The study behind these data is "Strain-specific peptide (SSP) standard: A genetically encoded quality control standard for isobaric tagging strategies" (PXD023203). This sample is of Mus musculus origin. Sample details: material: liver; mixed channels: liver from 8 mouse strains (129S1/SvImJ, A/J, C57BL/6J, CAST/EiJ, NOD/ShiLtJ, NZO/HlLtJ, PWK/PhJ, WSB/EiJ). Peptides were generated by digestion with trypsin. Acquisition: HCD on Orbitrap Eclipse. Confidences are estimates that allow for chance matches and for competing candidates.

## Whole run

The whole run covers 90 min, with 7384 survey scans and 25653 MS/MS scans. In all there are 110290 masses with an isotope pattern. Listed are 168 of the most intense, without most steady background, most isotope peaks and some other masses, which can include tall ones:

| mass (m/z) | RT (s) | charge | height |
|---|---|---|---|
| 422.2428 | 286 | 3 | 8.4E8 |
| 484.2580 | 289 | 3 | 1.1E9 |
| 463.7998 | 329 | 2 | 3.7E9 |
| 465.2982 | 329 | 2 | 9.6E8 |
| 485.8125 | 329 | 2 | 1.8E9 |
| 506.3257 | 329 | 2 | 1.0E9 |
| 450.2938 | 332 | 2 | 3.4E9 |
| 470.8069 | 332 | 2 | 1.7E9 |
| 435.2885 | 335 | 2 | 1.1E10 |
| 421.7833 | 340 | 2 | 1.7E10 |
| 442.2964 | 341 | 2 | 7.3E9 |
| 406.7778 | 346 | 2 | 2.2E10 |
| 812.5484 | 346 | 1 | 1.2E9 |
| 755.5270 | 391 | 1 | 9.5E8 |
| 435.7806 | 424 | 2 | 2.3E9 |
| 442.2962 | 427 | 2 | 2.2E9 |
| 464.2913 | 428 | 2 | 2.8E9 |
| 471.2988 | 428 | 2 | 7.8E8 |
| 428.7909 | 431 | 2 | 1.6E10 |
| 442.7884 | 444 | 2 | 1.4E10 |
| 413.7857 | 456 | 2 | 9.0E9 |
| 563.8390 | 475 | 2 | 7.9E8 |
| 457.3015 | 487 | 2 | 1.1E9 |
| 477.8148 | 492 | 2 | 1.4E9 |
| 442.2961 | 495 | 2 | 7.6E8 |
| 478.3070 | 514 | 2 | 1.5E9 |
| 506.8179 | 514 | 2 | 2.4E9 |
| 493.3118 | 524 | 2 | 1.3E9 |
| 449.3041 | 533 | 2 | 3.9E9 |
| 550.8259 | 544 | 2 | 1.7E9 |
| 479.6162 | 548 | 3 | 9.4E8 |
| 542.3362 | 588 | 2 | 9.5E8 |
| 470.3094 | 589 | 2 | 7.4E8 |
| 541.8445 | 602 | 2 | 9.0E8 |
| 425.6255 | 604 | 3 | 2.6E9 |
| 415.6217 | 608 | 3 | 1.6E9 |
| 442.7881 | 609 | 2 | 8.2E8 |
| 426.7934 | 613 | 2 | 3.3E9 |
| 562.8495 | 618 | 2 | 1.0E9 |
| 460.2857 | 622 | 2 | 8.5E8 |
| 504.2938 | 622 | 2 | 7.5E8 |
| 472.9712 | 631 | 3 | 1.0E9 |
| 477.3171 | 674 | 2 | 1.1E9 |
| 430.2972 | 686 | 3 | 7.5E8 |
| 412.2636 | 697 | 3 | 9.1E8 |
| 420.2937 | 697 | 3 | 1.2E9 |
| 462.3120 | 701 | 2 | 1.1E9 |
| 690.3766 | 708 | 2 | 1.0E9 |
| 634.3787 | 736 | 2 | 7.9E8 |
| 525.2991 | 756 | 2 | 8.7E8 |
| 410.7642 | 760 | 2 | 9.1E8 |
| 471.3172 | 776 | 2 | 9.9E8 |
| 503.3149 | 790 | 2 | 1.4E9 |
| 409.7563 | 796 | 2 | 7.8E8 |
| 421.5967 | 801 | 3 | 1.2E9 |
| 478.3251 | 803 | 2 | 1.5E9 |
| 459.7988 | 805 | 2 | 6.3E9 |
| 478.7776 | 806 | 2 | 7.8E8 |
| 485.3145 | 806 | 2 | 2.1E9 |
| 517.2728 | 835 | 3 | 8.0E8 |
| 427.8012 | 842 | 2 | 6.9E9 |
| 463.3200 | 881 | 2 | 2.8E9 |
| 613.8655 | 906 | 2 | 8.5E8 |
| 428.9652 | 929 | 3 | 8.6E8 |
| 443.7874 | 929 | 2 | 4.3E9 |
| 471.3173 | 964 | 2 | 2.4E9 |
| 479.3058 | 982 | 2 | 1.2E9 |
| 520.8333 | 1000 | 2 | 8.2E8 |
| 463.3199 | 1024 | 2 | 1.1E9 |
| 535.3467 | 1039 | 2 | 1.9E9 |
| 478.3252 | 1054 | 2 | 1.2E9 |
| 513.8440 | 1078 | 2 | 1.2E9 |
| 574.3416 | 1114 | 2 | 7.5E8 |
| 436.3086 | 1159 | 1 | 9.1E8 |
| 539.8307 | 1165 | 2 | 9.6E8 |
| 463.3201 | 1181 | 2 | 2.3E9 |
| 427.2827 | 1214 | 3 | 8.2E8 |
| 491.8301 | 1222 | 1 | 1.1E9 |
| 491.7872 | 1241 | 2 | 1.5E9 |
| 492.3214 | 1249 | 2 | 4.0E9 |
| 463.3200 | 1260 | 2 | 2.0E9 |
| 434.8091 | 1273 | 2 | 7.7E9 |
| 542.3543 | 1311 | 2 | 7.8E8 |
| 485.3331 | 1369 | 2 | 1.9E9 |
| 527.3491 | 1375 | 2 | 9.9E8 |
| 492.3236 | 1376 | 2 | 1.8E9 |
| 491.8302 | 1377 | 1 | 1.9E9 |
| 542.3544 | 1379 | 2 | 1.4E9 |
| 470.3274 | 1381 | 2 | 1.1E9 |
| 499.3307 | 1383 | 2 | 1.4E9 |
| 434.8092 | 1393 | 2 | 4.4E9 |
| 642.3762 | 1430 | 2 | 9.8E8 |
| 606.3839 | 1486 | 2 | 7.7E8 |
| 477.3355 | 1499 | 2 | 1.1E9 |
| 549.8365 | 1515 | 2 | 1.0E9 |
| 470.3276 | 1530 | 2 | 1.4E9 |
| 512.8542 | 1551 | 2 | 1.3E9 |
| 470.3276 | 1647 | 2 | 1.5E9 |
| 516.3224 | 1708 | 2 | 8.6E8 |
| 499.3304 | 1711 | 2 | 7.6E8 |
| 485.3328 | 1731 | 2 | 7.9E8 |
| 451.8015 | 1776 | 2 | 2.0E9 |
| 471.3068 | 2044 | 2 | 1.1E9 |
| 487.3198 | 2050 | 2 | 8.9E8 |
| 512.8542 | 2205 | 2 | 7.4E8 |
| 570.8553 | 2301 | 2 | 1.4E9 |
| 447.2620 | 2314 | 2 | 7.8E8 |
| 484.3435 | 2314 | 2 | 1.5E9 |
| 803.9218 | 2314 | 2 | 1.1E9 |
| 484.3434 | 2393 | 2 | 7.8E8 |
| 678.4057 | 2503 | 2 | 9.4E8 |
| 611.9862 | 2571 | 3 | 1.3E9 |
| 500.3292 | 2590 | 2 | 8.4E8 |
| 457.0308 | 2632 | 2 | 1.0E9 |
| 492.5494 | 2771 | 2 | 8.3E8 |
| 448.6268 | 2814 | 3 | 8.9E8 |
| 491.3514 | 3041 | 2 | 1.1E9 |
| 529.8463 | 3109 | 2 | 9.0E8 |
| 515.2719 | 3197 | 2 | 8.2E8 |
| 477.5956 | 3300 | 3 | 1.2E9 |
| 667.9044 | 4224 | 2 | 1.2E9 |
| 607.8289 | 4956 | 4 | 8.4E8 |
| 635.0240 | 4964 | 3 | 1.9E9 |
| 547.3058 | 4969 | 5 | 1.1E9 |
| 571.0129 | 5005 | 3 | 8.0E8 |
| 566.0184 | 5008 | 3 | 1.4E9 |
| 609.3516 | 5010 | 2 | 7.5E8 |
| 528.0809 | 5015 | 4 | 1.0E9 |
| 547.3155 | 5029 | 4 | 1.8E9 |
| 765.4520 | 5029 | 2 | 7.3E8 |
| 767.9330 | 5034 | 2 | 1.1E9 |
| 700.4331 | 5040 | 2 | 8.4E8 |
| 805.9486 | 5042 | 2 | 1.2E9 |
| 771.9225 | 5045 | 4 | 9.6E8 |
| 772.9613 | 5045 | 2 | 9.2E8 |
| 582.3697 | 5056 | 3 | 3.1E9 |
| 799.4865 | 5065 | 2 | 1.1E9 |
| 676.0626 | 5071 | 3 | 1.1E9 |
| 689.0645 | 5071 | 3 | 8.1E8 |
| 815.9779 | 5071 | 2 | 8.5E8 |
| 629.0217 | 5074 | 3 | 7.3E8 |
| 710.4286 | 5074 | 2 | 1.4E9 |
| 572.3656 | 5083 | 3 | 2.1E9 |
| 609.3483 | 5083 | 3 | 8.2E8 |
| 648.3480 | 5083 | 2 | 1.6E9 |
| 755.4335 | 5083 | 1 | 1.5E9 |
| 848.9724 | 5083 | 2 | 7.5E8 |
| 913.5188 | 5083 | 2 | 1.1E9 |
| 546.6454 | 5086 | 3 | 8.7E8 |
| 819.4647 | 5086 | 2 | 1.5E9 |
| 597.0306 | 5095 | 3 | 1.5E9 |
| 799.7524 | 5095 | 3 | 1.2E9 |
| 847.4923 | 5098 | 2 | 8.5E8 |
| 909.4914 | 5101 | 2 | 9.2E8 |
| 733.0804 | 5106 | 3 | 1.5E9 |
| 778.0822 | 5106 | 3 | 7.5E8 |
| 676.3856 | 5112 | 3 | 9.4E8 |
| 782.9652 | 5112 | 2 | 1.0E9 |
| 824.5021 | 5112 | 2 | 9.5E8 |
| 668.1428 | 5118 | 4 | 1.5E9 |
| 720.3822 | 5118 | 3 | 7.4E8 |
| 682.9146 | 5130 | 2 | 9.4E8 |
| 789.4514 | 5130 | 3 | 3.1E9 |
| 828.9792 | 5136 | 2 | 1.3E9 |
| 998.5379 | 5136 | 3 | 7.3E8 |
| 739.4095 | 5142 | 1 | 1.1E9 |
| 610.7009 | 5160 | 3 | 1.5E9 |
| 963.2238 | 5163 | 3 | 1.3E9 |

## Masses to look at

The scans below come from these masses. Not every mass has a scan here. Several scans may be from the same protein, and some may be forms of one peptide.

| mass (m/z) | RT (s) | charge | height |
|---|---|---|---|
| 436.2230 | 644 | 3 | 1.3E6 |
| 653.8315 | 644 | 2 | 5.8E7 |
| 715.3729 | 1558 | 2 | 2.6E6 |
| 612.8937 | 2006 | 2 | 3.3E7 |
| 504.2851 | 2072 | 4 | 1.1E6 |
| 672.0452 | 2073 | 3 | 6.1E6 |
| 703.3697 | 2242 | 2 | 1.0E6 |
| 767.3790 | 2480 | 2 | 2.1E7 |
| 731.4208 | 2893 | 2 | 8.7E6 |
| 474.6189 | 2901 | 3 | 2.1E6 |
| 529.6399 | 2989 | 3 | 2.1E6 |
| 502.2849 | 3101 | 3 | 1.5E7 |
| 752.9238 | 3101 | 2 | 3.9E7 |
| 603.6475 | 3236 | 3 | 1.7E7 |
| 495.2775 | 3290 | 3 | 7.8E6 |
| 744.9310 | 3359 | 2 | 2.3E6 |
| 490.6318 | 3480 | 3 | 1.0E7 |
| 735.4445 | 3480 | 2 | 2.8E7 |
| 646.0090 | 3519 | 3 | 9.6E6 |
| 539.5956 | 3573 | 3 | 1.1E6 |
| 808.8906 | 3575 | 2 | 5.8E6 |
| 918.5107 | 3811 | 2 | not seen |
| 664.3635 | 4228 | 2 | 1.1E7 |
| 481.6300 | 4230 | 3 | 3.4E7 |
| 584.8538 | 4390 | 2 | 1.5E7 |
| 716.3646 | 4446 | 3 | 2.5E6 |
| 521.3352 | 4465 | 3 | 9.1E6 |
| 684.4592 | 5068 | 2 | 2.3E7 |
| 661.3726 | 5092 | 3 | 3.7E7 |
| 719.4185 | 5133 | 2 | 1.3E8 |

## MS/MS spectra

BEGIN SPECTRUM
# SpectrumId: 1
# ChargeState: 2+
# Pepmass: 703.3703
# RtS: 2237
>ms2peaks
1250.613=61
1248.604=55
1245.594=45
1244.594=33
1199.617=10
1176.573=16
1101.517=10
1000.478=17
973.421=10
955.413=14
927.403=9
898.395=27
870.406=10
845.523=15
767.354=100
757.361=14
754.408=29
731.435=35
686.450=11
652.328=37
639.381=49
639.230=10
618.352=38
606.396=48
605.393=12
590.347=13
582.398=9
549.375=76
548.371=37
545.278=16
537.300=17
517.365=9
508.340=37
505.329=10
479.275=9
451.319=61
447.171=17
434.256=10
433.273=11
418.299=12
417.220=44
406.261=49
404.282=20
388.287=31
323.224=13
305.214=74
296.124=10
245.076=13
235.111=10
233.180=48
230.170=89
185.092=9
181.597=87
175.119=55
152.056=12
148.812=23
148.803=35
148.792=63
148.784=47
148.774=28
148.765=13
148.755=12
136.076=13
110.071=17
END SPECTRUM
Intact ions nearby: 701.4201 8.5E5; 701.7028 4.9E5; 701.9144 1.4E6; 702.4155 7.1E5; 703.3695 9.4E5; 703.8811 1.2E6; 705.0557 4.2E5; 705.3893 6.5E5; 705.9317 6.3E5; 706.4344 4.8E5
Fragment ions: {"451.32": "y1", "508.34": "y2", "639.38": "y3", "754.41": "y4", "1000.48": "y6", "406.26": "b1", "537.30": "b2", "652.33": "b3", "767.35": "b4", "898.40": "b5", "955.41": "b6", "305.21": "intact tag"}
Candidates, best first:
1. [TMTpro]-TMDDMGK[TMTpro] | 0.99

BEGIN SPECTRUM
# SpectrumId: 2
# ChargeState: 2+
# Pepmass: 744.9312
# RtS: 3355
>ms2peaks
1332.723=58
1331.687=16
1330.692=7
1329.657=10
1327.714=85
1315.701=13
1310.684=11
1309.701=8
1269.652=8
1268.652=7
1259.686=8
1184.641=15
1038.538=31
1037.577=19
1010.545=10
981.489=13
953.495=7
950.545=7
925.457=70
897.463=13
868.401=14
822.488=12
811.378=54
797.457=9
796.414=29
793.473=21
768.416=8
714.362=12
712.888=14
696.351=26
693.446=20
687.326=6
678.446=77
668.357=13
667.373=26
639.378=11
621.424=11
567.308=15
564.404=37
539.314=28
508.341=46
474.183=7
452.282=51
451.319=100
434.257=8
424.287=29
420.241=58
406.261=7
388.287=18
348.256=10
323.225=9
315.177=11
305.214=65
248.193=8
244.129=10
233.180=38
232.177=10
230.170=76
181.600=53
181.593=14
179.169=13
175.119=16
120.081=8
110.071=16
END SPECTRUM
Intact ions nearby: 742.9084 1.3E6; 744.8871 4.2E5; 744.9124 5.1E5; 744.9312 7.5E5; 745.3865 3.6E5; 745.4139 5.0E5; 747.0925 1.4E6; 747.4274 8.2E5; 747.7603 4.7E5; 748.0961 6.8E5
Fragment ions: {"451.32": "y1", "564.40": "y2", "693.45": "y3", "822.49": "y4", "950.55": "y5", "1037.58": "y6", "452.28": "b1", "539.31": "b2", "667.37": "b3", "796.41": "b4", "925.46": "b5", "1038.54": "b6", "424.29": "a1", "639.38": "a3", "768.42": "a4", "897.46": "a5", "1010.55": "a6", "474.18": "internal-SQEE", "120.08": "immonium F", "305.21": "intact tag"}
Candidates, best first:
1. [TMTpro]-FSQEELK[TMTpro] | 0.95
2. [TMTpro]-FSQEEIK[TMTpro] | 0.05

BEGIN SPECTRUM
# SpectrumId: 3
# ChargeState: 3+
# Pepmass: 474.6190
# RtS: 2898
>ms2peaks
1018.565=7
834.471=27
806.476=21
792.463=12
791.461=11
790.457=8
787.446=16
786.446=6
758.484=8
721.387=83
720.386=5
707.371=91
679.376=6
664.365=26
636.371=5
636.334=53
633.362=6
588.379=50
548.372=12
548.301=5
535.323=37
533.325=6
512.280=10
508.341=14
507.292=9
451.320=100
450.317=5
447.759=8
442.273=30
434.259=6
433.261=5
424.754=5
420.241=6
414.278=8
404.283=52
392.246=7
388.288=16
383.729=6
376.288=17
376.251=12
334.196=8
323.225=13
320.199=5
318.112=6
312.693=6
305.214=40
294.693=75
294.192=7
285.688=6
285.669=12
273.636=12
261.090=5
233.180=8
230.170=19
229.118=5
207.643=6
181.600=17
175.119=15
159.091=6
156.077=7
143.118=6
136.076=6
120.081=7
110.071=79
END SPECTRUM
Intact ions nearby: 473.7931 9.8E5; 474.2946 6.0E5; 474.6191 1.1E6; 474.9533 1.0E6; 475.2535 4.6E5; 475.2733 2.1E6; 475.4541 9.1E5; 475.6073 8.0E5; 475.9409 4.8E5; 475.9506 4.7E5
Fragment ions: {"451.32": "y1", "588.38": "y2", "294.69": "y2^2", "758.48": "y4", "1018.57": "y6", "404.28": "b1", "535.32": "b2", "664.37": "b3", "721.39": "b4", "834.47": "b5", "376.29": "a1", "636.37": "a3", "806.48": "a5", "261.09": "internal-ME", "318.11": "internal-MEG", "110.07": "immonium H", "305.21": "intact tag"}
Candidates, best first:
1. [TMTpro]-VMEGIHK[TMTpro] | 0.99

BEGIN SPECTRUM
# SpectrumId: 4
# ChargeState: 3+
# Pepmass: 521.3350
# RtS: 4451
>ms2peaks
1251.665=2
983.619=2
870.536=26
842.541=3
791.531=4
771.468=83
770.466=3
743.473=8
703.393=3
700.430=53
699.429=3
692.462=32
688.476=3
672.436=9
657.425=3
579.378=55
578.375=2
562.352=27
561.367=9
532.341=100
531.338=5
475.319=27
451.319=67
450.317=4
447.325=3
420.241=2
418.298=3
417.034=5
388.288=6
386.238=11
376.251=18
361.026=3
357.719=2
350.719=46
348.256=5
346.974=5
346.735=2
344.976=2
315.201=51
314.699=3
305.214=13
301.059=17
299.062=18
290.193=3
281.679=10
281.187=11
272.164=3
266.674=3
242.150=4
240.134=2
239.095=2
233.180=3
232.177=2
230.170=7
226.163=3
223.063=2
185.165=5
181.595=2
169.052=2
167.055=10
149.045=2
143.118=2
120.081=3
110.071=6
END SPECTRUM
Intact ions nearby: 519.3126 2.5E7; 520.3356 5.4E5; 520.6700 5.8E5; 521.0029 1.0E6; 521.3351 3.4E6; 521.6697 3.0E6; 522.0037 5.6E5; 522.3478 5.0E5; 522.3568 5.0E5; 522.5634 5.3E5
Fragment ions: {"451.32": "y1", "226.16": "y1^2", "579.38": "y2", "290.19": "y2^2", "692.46": "y3", "346.74": "y3^2", "791.53": "y4", "376.25": "b1", "475.32": "b2", "532.34": "b3", "700.43": "b5", "771.47": "b6", "870.54": "b7", "983.62": "b8", "561.37": "y2-H2O", "562.35": "y2-NH3", "281.68": "y2-NH3^2", "348.26": "a1", "447.33": "a2", "672.44": "a5", "743.47": "a6", "842.54": "a7", "240.13": "internal-PAA", "242.15": "internal-IQ", "305.21": "intact tag"}
Candidates, best first:
1. [TMTpro]-AVGPAAVIQK[TMTpro] | 0.99

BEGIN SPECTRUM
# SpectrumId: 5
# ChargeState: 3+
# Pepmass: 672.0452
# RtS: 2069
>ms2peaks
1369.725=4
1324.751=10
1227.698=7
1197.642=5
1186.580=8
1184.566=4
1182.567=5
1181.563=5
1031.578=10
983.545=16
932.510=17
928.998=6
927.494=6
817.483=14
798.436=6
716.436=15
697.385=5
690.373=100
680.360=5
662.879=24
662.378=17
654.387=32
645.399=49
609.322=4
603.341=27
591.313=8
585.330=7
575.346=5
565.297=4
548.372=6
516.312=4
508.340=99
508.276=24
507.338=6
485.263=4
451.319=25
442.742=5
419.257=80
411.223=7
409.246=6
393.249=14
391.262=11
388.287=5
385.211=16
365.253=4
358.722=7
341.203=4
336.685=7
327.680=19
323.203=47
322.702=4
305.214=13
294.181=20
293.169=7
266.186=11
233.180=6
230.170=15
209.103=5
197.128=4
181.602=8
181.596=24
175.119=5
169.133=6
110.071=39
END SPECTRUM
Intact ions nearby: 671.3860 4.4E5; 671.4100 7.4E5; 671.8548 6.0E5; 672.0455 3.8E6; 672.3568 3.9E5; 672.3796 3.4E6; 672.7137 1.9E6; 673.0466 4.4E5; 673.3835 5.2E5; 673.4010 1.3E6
Fragment ions: {"451.32": "y1", "508.34": "y2", "645.40": "y3", "323.20": "y3^2", "716.44": "y4", "358.72": "y4^2", "817.48": "y5", "409.25": "y5^2", "932.51": "y6", "1031.58": "y7", "1227.70": "y9", "1324.75": "y10", "662.88": "y10^2", "798.44": "y13^2", "419.26": "b1", "516.31": "b2", "603.34": "b3", "690.37": "b4", "983.55": "b7", "1197.64": "b9", "1369.73": "b11", "697.39": "y11-H2O^2", "585.33": "b3-H2O", "391.26": "a1", "575.35": "a3", "662.38": "a4", "169.13": "internal-PV-CO", "197.13": "internal-PV", "209.10": "internal-AH", "294.18": "internal-PPV", "393.25": "internal-PPVV", "411.22": "internal-PVVD", "508.28": "internal-PPVVD", "565.30": "internal-PSSPPV", "609.32": "internal-PPVVDT", "110.07": "immonium H", "305.21": "intact tag"}
Candidates, best first:
1. [TMTpro]-NPSSPPVVDTAHGK[TMTpro] | 0.99

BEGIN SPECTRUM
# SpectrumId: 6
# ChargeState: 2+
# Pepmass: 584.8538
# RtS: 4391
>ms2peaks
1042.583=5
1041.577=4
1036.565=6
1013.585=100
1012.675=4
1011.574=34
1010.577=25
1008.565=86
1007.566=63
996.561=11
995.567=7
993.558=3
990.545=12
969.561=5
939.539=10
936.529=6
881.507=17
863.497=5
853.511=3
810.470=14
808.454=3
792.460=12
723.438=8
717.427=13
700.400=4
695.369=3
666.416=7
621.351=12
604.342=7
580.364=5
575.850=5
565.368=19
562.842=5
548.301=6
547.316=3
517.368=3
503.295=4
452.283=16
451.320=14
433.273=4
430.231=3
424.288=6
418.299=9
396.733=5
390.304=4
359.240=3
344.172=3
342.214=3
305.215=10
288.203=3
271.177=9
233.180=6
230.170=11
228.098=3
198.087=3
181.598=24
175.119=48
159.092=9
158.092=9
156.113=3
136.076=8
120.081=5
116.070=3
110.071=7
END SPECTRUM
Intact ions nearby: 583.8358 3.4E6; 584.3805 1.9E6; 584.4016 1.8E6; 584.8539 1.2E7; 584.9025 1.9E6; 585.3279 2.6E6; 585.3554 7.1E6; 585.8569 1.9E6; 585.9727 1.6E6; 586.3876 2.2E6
Fragment ions: {"175.12": "y1", "288.20": "y2", "359.24": "y3", "503.30": "y5", "604.34": "y6", "717.43": "y7", "452.28": "b1", "565.37": "b2", "666.42": "b3", "723.44": "b4", "810.47": "b5", "881.51": "b6", "158.09": "y1-NH3", "271.18": "y2-NH3", "342.21": "y3-NH3", "700.40": "y7-NH3", "792.46": "b5-H2O", "863.50": "b6-H2O", "424.29": "a1", "853.51": "a6", "575.85": "precursor-H2O^2", "120.08": "immonium F", "305.22": "intact tag"}
Candidates, best first:
1. [TMTpro]-FLTGSALR | 0.99

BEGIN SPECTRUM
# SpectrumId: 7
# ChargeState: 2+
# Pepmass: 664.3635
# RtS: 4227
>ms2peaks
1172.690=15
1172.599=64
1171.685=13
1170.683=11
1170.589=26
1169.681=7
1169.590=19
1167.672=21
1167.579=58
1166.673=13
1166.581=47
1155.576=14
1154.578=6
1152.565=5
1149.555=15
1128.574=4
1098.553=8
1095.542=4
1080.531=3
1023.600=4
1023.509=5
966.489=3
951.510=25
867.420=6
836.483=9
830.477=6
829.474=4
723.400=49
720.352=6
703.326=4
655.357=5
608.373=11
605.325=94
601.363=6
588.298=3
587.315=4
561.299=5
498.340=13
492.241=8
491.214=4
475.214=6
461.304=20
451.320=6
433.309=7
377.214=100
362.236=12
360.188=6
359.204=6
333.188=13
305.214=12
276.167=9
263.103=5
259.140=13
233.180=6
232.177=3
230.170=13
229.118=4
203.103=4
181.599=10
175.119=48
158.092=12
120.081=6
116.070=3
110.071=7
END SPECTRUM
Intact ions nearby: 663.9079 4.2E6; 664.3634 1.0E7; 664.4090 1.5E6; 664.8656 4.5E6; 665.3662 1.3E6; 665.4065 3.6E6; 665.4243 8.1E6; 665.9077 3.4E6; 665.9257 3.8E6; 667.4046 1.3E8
Fragment ions: {"175.12": "y1", "276.17": "y2", "377.21": "y3", "492.24": "y4", "605.33": "y5", "720.35": "y6", "867.42": "y7", "966.49": "y8", "362.24": "b1", "461.30": "b2", "608.37": "b3", "723.40": "b4", "836.48": "b5", "951.51": "b6", "158.09": "y1-NH3", "259.14": "y2-NH3", "359.20": "y3-H2O", "360.19": "y3-NH3", "475.21": "y4-NH3", "587.32": "y5-H2O", "588.30": "y5-NH3", "703.33": "y6-NH3", "433.31": "a2", "655.36": "precursor-H2O^2", "203.10": "internal-TT", "229.12": "internal-DL", "263.10": "internal-FD", "491.21": "internal-FDLD", "120.08": "immonium F", "305.21": "intact tag"}
Candidates, best first:
1. [TMTpro]-GVFDLDTTR | 0.99

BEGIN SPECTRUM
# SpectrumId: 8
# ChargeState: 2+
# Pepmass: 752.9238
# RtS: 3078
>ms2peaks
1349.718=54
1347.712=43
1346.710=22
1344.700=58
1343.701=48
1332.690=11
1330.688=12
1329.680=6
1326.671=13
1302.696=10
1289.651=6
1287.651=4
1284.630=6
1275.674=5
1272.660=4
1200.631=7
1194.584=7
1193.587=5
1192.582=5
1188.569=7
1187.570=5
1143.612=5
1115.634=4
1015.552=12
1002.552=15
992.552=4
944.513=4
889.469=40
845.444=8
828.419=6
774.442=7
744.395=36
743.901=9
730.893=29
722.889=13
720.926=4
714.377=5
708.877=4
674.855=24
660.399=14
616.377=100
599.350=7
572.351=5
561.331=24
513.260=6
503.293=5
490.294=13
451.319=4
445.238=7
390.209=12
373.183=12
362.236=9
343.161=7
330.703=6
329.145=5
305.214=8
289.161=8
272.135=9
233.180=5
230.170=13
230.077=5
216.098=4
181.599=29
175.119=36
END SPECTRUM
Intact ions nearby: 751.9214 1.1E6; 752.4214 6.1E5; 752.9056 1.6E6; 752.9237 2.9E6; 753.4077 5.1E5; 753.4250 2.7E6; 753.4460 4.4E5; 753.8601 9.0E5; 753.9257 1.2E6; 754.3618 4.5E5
Fragment ions: {"175.12": "y1", "289.16": "y2", "390.21": "y3", "503.29": "y4", "616.38": "y5", "845.44": "y7", "944.51": "y8", "1015.55": "y9", "1143.61": "y10", "362.24": "b1", "490.29": "b2", "561.33": "b3", "660.40": "b4", "774.44": "b5", "889.47": "b6", "1002.55": "b7", "1115.63": "b8", "272.14": "y2-NH3", "373.18": "y3-NH3", "599.35": "y5-NH3", "714.38": "y6-NH3", "828.42": "y7-NH3", "329.15": "internal-VND", "343.16": "internal-NDL", "305.21": "intact tag"}
Candidates, best first:
1. [TMTpro]-GQAVNDLITNR | 0.99

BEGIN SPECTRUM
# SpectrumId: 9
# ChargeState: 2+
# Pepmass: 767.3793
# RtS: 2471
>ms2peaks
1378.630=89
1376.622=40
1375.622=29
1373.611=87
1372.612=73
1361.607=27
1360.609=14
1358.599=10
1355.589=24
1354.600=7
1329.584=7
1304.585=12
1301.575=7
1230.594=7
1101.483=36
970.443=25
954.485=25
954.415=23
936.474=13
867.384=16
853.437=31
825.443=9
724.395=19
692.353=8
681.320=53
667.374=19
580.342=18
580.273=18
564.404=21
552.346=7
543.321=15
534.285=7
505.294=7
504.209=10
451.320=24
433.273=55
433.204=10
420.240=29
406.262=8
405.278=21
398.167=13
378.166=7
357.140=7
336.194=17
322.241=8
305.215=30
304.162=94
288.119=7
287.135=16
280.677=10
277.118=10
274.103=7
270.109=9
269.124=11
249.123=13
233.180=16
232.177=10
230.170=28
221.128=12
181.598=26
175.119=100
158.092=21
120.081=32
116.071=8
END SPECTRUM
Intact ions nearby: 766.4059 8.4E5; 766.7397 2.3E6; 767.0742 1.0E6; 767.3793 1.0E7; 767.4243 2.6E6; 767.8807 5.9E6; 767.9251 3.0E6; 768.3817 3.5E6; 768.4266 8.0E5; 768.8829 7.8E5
Fragment ions: {"175.12": "y1", "304.16": "y2", "433.20": "y3", "580.27": "y4", "681.32": "y5", "867.38": "y7", "954.42": "y8", "1101.48": "y9", "433.27": "b1", "580.34": "b2", "667.37": "b3", "724.40": "b4", "853.44": "b5", "954.49": "b6", "1230.59": "b8", "158.09": "y1-NH3", "287.14": "y2-NH3", "936.47": "b6-H2O", "405.28": "a1", "552.35": "a2", "825.44": "a5", "221.13": "internal-TF-CO", "249.12": "internal-TF", "270.11": "internal-GET-H2O", "274.10": "internal-SGE", "277.12": "internal-FE", "288.12": "internal-GET", "378.17": "internal-ETF", "120.08": "immonium F", "305.22": "intact tag"}
Candidates, best first:
1. [TMTpro]-QFSGETFEER | 0.99

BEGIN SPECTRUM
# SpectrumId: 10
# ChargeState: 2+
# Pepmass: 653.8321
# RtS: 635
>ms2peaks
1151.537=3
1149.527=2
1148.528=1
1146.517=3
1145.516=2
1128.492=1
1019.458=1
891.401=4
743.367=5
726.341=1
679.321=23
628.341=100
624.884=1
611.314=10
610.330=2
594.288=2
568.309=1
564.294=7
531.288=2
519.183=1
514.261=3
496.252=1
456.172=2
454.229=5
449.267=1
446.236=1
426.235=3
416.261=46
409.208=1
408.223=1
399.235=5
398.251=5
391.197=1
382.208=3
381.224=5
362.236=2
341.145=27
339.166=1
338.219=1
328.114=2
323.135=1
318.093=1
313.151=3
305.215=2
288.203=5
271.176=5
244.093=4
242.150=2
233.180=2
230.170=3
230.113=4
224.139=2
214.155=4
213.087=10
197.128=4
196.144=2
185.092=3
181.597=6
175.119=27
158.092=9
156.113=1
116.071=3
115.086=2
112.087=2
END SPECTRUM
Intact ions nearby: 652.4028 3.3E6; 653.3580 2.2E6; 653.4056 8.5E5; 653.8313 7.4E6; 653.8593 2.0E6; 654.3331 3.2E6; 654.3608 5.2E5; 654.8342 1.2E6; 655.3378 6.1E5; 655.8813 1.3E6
Fragment ions: {"175.12": "y1", "288.20": "y2", "416.26": "y3", "531.29": "y4", "628.34": "y5", "743.37": "y6", "362.24": "b1", "449.27": "b2", "564.29": "b3", "679.32": "b4", "891.40": "b6", "1019.46": "b7", "158.09": "y1-NH3", "271.18": "y2-NH3", "398.25": "y3-H2O", "399.24": "y3-NH3", "514.26": "y4-NH3", "610.33": "y5-H2O", "611.31": "y5-NH3", "726.34": "y6-NH3", "185.09": "internal-DP-CO", "213.09": "internal-DP", "214.16": "internal-QI-CO", "242.15": "internal-QI", "244.09": "internal-DQ", "318.09": "internal-SDD", "328.11": "internal-DDP", "341.15": "internal-PDQ", "454.23": "internal-PDQI", "456.17": "internal-DPDQ", "112.09": "immonium R-NH3", "305.22": "intact tag"}
Candidates, best first:
1. [TMTpro]-GSDDPDQIR | 0.99

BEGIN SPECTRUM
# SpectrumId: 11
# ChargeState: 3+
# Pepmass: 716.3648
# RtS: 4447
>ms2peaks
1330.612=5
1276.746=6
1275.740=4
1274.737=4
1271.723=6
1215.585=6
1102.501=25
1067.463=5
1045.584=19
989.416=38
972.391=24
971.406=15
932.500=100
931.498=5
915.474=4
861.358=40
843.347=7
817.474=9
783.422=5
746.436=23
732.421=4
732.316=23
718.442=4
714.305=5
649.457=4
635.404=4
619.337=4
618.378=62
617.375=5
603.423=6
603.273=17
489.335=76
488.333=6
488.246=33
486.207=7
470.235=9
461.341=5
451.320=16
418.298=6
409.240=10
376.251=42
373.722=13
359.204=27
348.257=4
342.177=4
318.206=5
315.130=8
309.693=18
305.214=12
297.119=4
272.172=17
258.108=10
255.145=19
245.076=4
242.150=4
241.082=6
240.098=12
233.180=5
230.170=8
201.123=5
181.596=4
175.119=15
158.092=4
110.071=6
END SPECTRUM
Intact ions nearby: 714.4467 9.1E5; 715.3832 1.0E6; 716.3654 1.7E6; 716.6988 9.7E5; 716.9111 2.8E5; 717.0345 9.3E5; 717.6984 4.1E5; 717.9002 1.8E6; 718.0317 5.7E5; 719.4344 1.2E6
Fragment ions: {"175.12": "y1", "272.17": "y2", "359.20": "y3", "488.25": "y4", "603.27": "y5", "732.32": "y6", "861.36": "y7", "989.42": "y8", "1102.50": "y9", "1215.59": "y10", "1330.61": "y11", "376.25": "b1", "489.34": "b2", "618.38": "b3", "746.44": "b4", "817.47": "b5", "932.50": "b6", "1045.58": "b7", "158.09": "y1-NH3", "255.15": "y2-NH3", "342.18": "y3-NH3", "470.24": "y4-H2O", "714.31": "y6-H2O", "843.35": "y7-H2O", "971.41": "y8-H2O", "972.39": "y8-NH3", "486.21": "y8-H2O^2", "915.47": "b6-NH3", "348.26": "a1", "461.34": "a2", "718.44": "a4", "240.10": "internal-EQ-H2O", "242.15": "internal-LQ", "245.08": "internal-ED", "258.11": "internal-EQ", "315.13": "internal-QAD", "305.21": "intact tag"}
Candidates, best first:
1. [TMTpro]-AIEQADLLQEEDESPR | 0.99

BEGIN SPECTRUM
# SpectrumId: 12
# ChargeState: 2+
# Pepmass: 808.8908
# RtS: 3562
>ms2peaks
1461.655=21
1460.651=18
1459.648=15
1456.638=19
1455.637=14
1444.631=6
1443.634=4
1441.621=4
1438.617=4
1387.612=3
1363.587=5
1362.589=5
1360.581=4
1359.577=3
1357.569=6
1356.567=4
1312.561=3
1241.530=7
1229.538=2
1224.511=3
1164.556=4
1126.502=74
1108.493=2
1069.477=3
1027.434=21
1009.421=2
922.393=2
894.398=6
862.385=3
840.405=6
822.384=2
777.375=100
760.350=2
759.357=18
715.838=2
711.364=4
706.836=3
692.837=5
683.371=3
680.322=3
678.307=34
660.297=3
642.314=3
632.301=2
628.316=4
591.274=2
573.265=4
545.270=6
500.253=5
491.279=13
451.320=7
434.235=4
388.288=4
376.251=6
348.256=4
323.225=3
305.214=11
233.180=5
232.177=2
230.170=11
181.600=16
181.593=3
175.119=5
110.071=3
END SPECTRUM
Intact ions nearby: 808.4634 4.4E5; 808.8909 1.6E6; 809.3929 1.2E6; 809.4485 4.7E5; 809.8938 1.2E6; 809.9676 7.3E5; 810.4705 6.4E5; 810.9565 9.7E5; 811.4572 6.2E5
Fragment ions: {"680.32": "y6", "777.38": "y7", "1069.48": "y9", "1126.50": "y10", "1241.53": "y11", "376.25": "b1", "491.28": "b2", "711.36": "b4", "840.41": "b5", "759.36": "y7-H2O", "760.35": "y7-NH3", "1108.49": "y10-H2O", "1224.51": "y11-NH3", "348.26": "a1", "683.37": "a4", "573.27": "internal-PPVQE[Cation:Na]", "660.30": "internal-PPVQE[Cation:Na]S", "305.21": "intact tag"}
Candidates, best first:
1. [TMTpro]-ADGYEPPVQESV + a sodium ion in place of a proton (+21.982 Da) (site open) | 0.90

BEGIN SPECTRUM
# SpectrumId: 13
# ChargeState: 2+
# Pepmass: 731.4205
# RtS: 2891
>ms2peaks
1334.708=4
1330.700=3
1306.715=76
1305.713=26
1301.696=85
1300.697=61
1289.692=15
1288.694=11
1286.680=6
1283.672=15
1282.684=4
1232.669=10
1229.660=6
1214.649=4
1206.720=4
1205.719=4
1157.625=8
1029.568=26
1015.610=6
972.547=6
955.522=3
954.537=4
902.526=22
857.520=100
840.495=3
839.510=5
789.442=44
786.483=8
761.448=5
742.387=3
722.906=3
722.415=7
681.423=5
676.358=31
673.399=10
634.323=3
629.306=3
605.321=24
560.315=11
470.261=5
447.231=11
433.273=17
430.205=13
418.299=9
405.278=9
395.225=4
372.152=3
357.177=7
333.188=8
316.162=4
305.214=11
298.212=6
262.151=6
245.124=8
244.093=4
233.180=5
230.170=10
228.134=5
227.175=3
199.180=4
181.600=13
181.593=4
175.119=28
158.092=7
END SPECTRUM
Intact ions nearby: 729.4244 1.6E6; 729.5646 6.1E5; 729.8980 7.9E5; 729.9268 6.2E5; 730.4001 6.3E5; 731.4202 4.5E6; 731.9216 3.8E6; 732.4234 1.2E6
Fragment ions: {"175.12": "y1", "262.15": "y2", "333.19": "y3", "447.23": "y4", "560.32": "y5", "673.40": "y6", "786.48": "y7", "857.52": "y8", "972.55": "y9", "1029.57": "y10", "433.27": "b1", "605.32": "b3", "676.36": "b4", "789.44": "b5", "902.53": "b6", "1015.61": "b7", "158.09": "y1-NH3", "245.12": "y2-NH3", "316.16": "y3-NH3", "430.21": "y4-NH3", "839.51": "y8-H2O", "840.50": "y8-NH3", "954.54": "y9-H2O", "955.52": "y9-NH3", "405.28": "a1", "761.45": "a5", "722.42": "precursor-H2O^2", "722.91": "precursor-NH3^2", "199.18": "internal-II-CO", "227.18": "internal-II", "228.13": "internal-IN", "244.09": "internal-GDA", "298.21": "internal-AII", "357.18": "internal-GDAI", "305.21": "intact tag"}
Candidates, best first:
1. [TMTpro]-QGDAIIINASR | 0.99

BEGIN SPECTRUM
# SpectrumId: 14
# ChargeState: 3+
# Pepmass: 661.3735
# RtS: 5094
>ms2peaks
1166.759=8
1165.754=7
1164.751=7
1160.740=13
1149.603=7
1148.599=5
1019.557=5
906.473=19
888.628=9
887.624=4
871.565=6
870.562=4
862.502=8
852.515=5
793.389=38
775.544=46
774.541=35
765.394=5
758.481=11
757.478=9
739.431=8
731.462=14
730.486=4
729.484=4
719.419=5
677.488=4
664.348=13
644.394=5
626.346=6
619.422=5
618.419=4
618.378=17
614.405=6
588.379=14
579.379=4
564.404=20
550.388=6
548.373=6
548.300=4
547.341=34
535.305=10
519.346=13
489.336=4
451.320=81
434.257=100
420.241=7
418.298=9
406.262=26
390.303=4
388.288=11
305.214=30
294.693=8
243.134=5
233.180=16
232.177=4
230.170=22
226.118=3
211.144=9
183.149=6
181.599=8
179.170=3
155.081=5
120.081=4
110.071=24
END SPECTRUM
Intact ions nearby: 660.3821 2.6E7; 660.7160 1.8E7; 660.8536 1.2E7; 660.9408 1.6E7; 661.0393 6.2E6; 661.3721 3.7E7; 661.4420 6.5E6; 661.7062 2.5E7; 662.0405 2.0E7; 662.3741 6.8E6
Fragment ions: {"451.32": "y1", "588.38": "y2", "294.69": "y2^2", "719.42": "y3", "406.26": "b1", "535.31": "b2", "664.35": "b3", "793.39": "b4", "906.47": "b5", "1019.56": "b6", "1148.60": "b7", "765.39": "b10^2", "110.07": "immonium H", "305.21": "intact tag", "1149.60": "b7 isotope"}
Candidates, best first:
1. [TMTpro]-TEEELLEIMHK[TMTpro] as its M+2 isotope | 0.99

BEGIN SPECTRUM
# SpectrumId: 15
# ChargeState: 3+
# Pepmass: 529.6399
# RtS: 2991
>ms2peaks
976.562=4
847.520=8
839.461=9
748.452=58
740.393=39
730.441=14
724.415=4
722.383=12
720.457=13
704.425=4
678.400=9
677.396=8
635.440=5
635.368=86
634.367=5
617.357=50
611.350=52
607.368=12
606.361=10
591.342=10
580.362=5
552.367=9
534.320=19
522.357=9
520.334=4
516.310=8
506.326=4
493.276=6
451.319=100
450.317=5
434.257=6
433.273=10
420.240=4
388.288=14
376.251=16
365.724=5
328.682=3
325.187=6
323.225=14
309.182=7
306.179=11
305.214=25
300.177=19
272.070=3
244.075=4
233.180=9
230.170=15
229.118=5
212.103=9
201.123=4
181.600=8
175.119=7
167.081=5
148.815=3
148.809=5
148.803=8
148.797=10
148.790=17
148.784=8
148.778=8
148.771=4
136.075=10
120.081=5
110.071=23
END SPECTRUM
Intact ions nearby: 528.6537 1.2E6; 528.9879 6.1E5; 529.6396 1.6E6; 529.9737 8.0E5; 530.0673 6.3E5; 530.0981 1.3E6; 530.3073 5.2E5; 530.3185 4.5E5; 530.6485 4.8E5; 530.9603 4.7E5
Fragment ions: {"451.32": "y1", "611.35": "y2", "306.18": "y2^2", "740.39": "y3", "839.46": "y4", "376.25": "b1", "433.27": "b2", "534.32": "b3", "635.37": "b4", "748.45": "b5", "847.52": "b6", "976.56": "b7", "722.38": "y3-H2O", "516.31": "b3-H2O", "617.36": "b4-H2O", "730.44": "b5-H2O", "506.33": "a3", "607.37": "a4", "720.46": "a5", "201.12": "internal-VE-CO", "229.12": "internal-VE", "305.21": "intact tag"}
Candidates, best first:
1. [TMTpro]-AGTTLVEC[Carbamidomethyl]K[TMTpro] | 0.99

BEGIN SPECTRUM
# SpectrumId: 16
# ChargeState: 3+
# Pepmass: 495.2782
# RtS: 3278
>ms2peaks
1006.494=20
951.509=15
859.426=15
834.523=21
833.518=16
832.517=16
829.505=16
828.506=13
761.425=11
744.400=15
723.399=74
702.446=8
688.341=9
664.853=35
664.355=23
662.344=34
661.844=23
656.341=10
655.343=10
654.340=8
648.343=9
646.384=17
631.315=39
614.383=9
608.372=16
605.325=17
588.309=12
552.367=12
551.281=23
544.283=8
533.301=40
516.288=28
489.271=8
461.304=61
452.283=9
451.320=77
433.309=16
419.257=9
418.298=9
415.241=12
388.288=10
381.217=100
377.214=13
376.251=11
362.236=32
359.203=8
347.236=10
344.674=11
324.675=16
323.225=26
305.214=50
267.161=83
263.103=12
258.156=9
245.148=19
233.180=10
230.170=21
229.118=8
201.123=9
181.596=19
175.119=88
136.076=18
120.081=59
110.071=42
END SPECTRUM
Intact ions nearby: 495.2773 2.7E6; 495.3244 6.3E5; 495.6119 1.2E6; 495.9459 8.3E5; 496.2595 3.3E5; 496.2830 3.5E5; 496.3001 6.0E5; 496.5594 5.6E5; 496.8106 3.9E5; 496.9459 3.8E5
Relative to scan 7, the neutral mass is about 156.10 Da heavier. Recurring here: scan 7's b1, b2, b3, b4, b6 and y1. Shifted by that mass: that scan's y4 to 648.34 (y5 here), y5 to 761.43 (y6 here).
Fragment ions: {"175.12": "y1", "267.16": "y4^2", "648.34": "y5", "324.68": "y5^2", "761.43": "y6", "381.22": "y6^2", "362.24": "b1", "461.30": "b2", "608.37": "b3", "723.40": "b4", "951.51": "b6", "415.24": "y3-NH3", "516.29": "y4-NH3", "258.16": "y4-H2O^2", "631.32": "y5-NH3", "744.40": "y6-NH3", "859.43": "y7-NH3", "1006.49": "y8-NH3", "433.31": "a2", "489.27": "precursor-H2O^3", "201.12": "internal-DL-CO", "229.12": "internal-DL", "263.10": "internal-FD", "359.20": "internal-TTR", "120.08": "immonium F", "305.21": "intact tag"}
Candidates, best first:
1. [TMTpro]-GVFDLDTTRR | 0.99

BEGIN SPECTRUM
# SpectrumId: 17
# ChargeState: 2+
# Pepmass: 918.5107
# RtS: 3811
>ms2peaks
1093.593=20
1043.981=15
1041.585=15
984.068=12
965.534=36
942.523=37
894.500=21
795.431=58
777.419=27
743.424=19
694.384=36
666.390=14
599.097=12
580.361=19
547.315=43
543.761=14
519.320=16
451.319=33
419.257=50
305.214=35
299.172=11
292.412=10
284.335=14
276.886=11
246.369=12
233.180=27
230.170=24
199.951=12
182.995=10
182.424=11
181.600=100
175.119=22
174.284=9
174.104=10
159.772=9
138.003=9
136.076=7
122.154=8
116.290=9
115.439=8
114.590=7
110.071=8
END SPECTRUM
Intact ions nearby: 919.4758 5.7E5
Fragment ions: {"451.32": "y1", "580.36": "y2", "743.42": "y3", "942.52": "y5", "1041.59": "y6", "419.26": "b1", "547.32": "b2", "694.38": "b3", "795.43": "b4", "894.50": "b5", "965.53": "b6", "1093.59": "b7", "777.42": "b4-H2O", "519.32": "a2", "666.39": "a3", "299.17": "internal-VAQ", "136.08": "immonium Y", "305.21": "intact tag"}
Candidates, best first:
1. [TMTpro]-NQFTVAQYEK[TMTpro] | 0.99

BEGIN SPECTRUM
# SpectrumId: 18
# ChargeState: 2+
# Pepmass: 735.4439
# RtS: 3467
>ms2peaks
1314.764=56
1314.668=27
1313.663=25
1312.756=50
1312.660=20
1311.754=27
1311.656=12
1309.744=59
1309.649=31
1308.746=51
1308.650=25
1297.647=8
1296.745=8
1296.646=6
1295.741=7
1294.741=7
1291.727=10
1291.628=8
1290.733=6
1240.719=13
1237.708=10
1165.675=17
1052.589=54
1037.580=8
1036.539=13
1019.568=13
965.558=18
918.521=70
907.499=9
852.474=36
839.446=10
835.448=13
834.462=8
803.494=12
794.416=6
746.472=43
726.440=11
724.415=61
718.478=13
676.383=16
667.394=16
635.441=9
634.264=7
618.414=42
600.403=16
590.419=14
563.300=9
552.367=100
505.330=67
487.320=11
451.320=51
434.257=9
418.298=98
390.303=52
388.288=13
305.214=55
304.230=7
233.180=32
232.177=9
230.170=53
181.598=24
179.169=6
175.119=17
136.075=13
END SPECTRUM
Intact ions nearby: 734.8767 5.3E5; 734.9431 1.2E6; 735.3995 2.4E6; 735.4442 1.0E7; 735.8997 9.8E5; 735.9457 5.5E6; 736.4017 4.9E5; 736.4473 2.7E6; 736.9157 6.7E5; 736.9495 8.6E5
Fragment ions: {"451.32": "y1", "552.37": "y2", "667.39": "y3", "724.42": "y4", "852.47": "y5", "965.56": "y6", "1052.59": "y7", "418.30": "b1", "505.33": "b2", "618.41": "b3", "746.47": "b4", "803.49": "b5", "918.52": "b6", "1019.57": "b7", "834.46": "y5-H2O", "835.45": "y5-NH3", "487.32": "b2-H2O", "600.40": "b3-H2O", "390.30": "a1", "590.42": "a3", "718.48": "a4", "726.44": "precursor-H2O^2", "305.21": "intact tag"}
Candidates, best first:
1. [TMTpro]-LSLQGDTK[TMTpro] | 0.99
Likely also present: [TMTpro]-EELYQNLTR, charge 2, m/z 735.40; its peaks: y1 175.12, b2 563.30, b3 676.38, y6 794.42, b4 839.45, y7 907.50, y8 1036.54

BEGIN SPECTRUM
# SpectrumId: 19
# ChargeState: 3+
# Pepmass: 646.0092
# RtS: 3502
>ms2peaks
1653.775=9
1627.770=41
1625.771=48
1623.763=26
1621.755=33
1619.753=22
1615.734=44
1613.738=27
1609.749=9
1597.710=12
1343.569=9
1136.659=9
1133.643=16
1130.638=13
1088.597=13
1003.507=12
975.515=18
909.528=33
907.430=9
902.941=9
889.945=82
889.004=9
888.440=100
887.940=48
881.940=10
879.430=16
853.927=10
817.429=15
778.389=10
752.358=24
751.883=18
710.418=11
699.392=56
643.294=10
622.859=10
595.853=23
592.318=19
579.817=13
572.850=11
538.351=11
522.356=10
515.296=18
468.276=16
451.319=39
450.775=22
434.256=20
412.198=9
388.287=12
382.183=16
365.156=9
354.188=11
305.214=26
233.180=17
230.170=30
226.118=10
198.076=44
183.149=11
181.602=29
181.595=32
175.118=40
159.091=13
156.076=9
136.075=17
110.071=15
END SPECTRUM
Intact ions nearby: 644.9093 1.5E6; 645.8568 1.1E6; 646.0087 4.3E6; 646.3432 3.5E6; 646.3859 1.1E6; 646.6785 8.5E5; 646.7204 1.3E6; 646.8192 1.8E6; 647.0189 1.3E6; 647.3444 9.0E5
Fragment ions: {"451.32": "y1", "538.35": "y2", "515.30": "y6^2", "579.82": "y7^2", "751.88": "y11^2", "434.26": "b1", "778.39": "b5", "907.43": "b6", "879.43": "a6", "305.21": "intact tag"}
Candidates, best first:
1. [TMTpro]-EGASEEEINLSK[TMTpro] and a sodium ion in place of a proton (+21.982 Da), position not fixed by the fragments | 0.40
2. anything else | 0.60

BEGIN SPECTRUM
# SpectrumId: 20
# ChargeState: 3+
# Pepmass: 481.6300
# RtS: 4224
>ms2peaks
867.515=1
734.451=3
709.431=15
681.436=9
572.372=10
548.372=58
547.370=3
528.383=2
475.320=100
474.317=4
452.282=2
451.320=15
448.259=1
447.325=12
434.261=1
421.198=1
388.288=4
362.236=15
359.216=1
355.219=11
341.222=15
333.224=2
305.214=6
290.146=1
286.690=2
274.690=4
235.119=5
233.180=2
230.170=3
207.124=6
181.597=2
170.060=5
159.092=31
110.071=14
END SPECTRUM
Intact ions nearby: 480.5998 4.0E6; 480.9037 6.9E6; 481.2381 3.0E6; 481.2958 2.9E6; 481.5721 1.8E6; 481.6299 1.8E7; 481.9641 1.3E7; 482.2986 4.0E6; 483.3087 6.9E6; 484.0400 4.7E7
Fragment ions: {"451.32": "y1", "548.37": "y2", "274.69": "y2^2", "734.45": "y3", "362.24": "b1", "475.32": "b2", "572.37": "b3", "709.43": "b4", "355.22": "b4^2", "448.26": "b5^2", "359.22": "y3-NH3^2", "447.33": "a2", "681.44": "a4", "207.12": "internal-PH-CO", "235.12": "internal-PH", "421.20": "internal-PHW", "110.07": "immonium H", "159.09": "immonium W", "305.21": "intact tag"}
Candidates, best first:
1. [TMTpro]-GLPHWPK[TMTpro] | 0.99

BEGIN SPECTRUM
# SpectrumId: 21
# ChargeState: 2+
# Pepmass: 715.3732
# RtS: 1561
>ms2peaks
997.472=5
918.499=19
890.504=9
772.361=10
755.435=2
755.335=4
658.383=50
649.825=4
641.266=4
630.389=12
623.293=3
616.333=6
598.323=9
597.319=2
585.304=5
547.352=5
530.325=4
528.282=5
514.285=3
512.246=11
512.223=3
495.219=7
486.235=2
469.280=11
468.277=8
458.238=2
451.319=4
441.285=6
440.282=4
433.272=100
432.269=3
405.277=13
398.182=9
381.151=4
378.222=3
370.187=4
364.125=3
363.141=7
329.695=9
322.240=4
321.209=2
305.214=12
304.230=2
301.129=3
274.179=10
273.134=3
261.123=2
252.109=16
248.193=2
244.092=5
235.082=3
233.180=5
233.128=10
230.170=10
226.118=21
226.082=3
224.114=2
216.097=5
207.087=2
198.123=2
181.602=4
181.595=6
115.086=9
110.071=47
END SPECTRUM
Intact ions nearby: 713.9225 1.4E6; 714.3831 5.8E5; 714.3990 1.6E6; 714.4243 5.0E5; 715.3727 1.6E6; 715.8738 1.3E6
Fragment ions: {"512.25": "y4", "772.36": "y6", "997.47": "y8", "433.27": "b1", "530.33": "b2", "658.38": "b3", "755.44": "b4", "918.50": "b5", "528.28": "b6^2", "585.30": "b7^2", "649.83": "b8^2", "495.22": "y4-NH3", "755.34": "y6-NH3", "405.28": "a1", "630.39": "a3", "890.50": "a5", "198.12": "internal-PQ-CO", "216.10": "internal-NE-CO", "224.11": "internal-HN-CO", "226.08": "internal-NE-H2O", "226.12": "internal-PQ", "233.13": "internal-PY-CO", "244.09": "internal-NE", "252.11": "internal-HN", "261.12": "internal-PY", "273.13": "internal-YH-CO", "301.13": "internal-YH", "363.14": "internal-HNE-H2O", "381.15": "internal-HNE", "398.18": "internal-PYH", "486.24": "internal-PQPY", "512.22": "internal-PYHN", "623.29": "internal-PQPYH", "641.27": "internal-PYHNE", "110.07": "immonium H", "305.21": "intact tag"}
Candidates, best first:
1. [TMTpro]-QPQPYHNEL | 0.99

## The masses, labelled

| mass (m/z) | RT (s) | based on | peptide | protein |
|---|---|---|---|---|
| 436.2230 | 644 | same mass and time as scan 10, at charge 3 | [TMTpro]-GSDDPDQIR | Ces1f |
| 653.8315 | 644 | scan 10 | [TMTpro]-GSDDPDQIR | Ces1f |
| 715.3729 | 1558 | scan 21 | [TMTpro]-QPQPYHNEL | Ces1f |
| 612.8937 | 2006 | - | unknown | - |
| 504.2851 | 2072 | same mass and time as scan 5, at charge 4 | [TMTpro]-NPSSPPVVDTAHGK[TMTpro] | Ces1f |
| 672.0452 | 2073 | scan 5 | [TMTpro]-NPSSPPVVDTAHGK[TMTpro] | Ces1f |
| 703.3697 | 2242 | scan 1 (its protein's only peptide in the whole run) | [TMTpro]-TMDDMGK[TMTpro] | Maoa (rests on one peptide) |
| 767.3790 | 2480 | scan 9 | [TMTpro]-QFSGETFEER | Amdhd1 |
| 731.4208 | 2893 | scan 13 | [TMTpro]-QGDAIIINASR | Amdhd1 |
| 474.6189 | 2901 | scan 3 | [TMTpro]-VMEGIHK[TMTpro] | Mocs1 |
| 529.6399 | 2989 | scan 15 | [TMTpro]-AGTTLVEC[Carbamidomethyl]K[TMTpro] | Amdhd1 |
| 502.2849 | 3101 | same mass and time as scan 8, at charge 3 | [TMTpro]-GQAVNDLITNR | Ces1f |
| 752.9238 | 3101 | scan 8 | [TMTpro]-GQAVNDLITNR | Ces1f |
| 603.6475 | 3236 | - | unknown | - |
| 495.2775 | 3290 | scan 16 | [TMTpro]-GVFDLDTTRR | Amdhd1 |
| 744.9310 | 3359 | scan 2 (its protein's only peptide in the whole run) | [TMTpro]-FSQEELK[TMTpro] | Cdk5rap2 (or a close relative) (rests on one peptide) |
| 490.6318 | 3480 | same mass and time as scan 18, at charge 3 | [TMTpro]-LSLQGDTK[TMTpro] | Ces1f |
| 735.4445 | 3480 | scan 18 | [TMTpro]-LSLQGDTK[TMTpro] | Ces1f |
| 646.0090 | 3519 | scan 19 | [TMTpro]-EGASEEEINLSK[TMTpro] plus a sodium ion in place of a proton (+21.982 Da), site not determined (only a guess) | Ces1f (or a close relative), if the peptide is right |
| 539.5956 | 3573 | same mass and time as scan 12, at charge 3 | [TMTpro]-ADGYEPPVQESV with a sodium ion in place of a proton (+21.982 Da) (unlocalised) | Rps3a |
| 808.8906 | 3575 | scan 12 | [TMTpro]-ADGYEPPVQESV + a sodium ion in place of a proton (+21.982 Da) (site open) | Rps3a |
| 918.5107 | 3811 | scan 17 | [TMTpro]-NQFTVAQYEK[TMTpro] | Sult1d1 |
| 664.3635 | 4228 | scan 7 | [TMTpro]-GVFDLDTTR | Amdhd1 |
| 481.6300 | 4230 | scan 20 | [TMTpro]-GLPHWPK[TMTpro] | Ces1f |
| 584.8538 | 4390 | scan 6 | [TMTpro]-FLTGSALR | Amdhd1 |
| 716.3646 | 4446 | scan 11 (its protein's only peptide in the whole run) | [TMTpro]-AIEQADLLQEEDESPR | Ap1s1 (rests on one peptide) |
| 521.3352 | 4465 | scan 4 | [TMTpro]-AVGPAAVIQK[TMTpro] | Amdhd1 |
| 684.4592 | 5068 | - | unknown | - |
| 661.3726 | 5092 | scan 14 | [TMTpro]-TEEELLEIMHK[TMTpro] as its M+2 isotope | Ces1f |
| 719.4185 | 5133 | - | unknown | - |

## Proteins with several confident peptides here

- Scans 4, 6, 7, 9, 13, 15 and 16: 7 peptides of Probable imidazolonepropionase (Amdhd1, Q9DBA8). These scans cover residues 25-32, 52-71, 148-156, 236-245 and 388-398 of its 426 residues.
- Scans 5, 8, 10, 14, 18, 20 and 21: 7 peptides of Carboxylesterase 1F (Ces1f, Q91WU0). These scans cover residues 19-32, 94-104, 289-299, 305-312, 404-412, 511-517 and 553-561 of its 561 residues. Scan 19 may belong here too.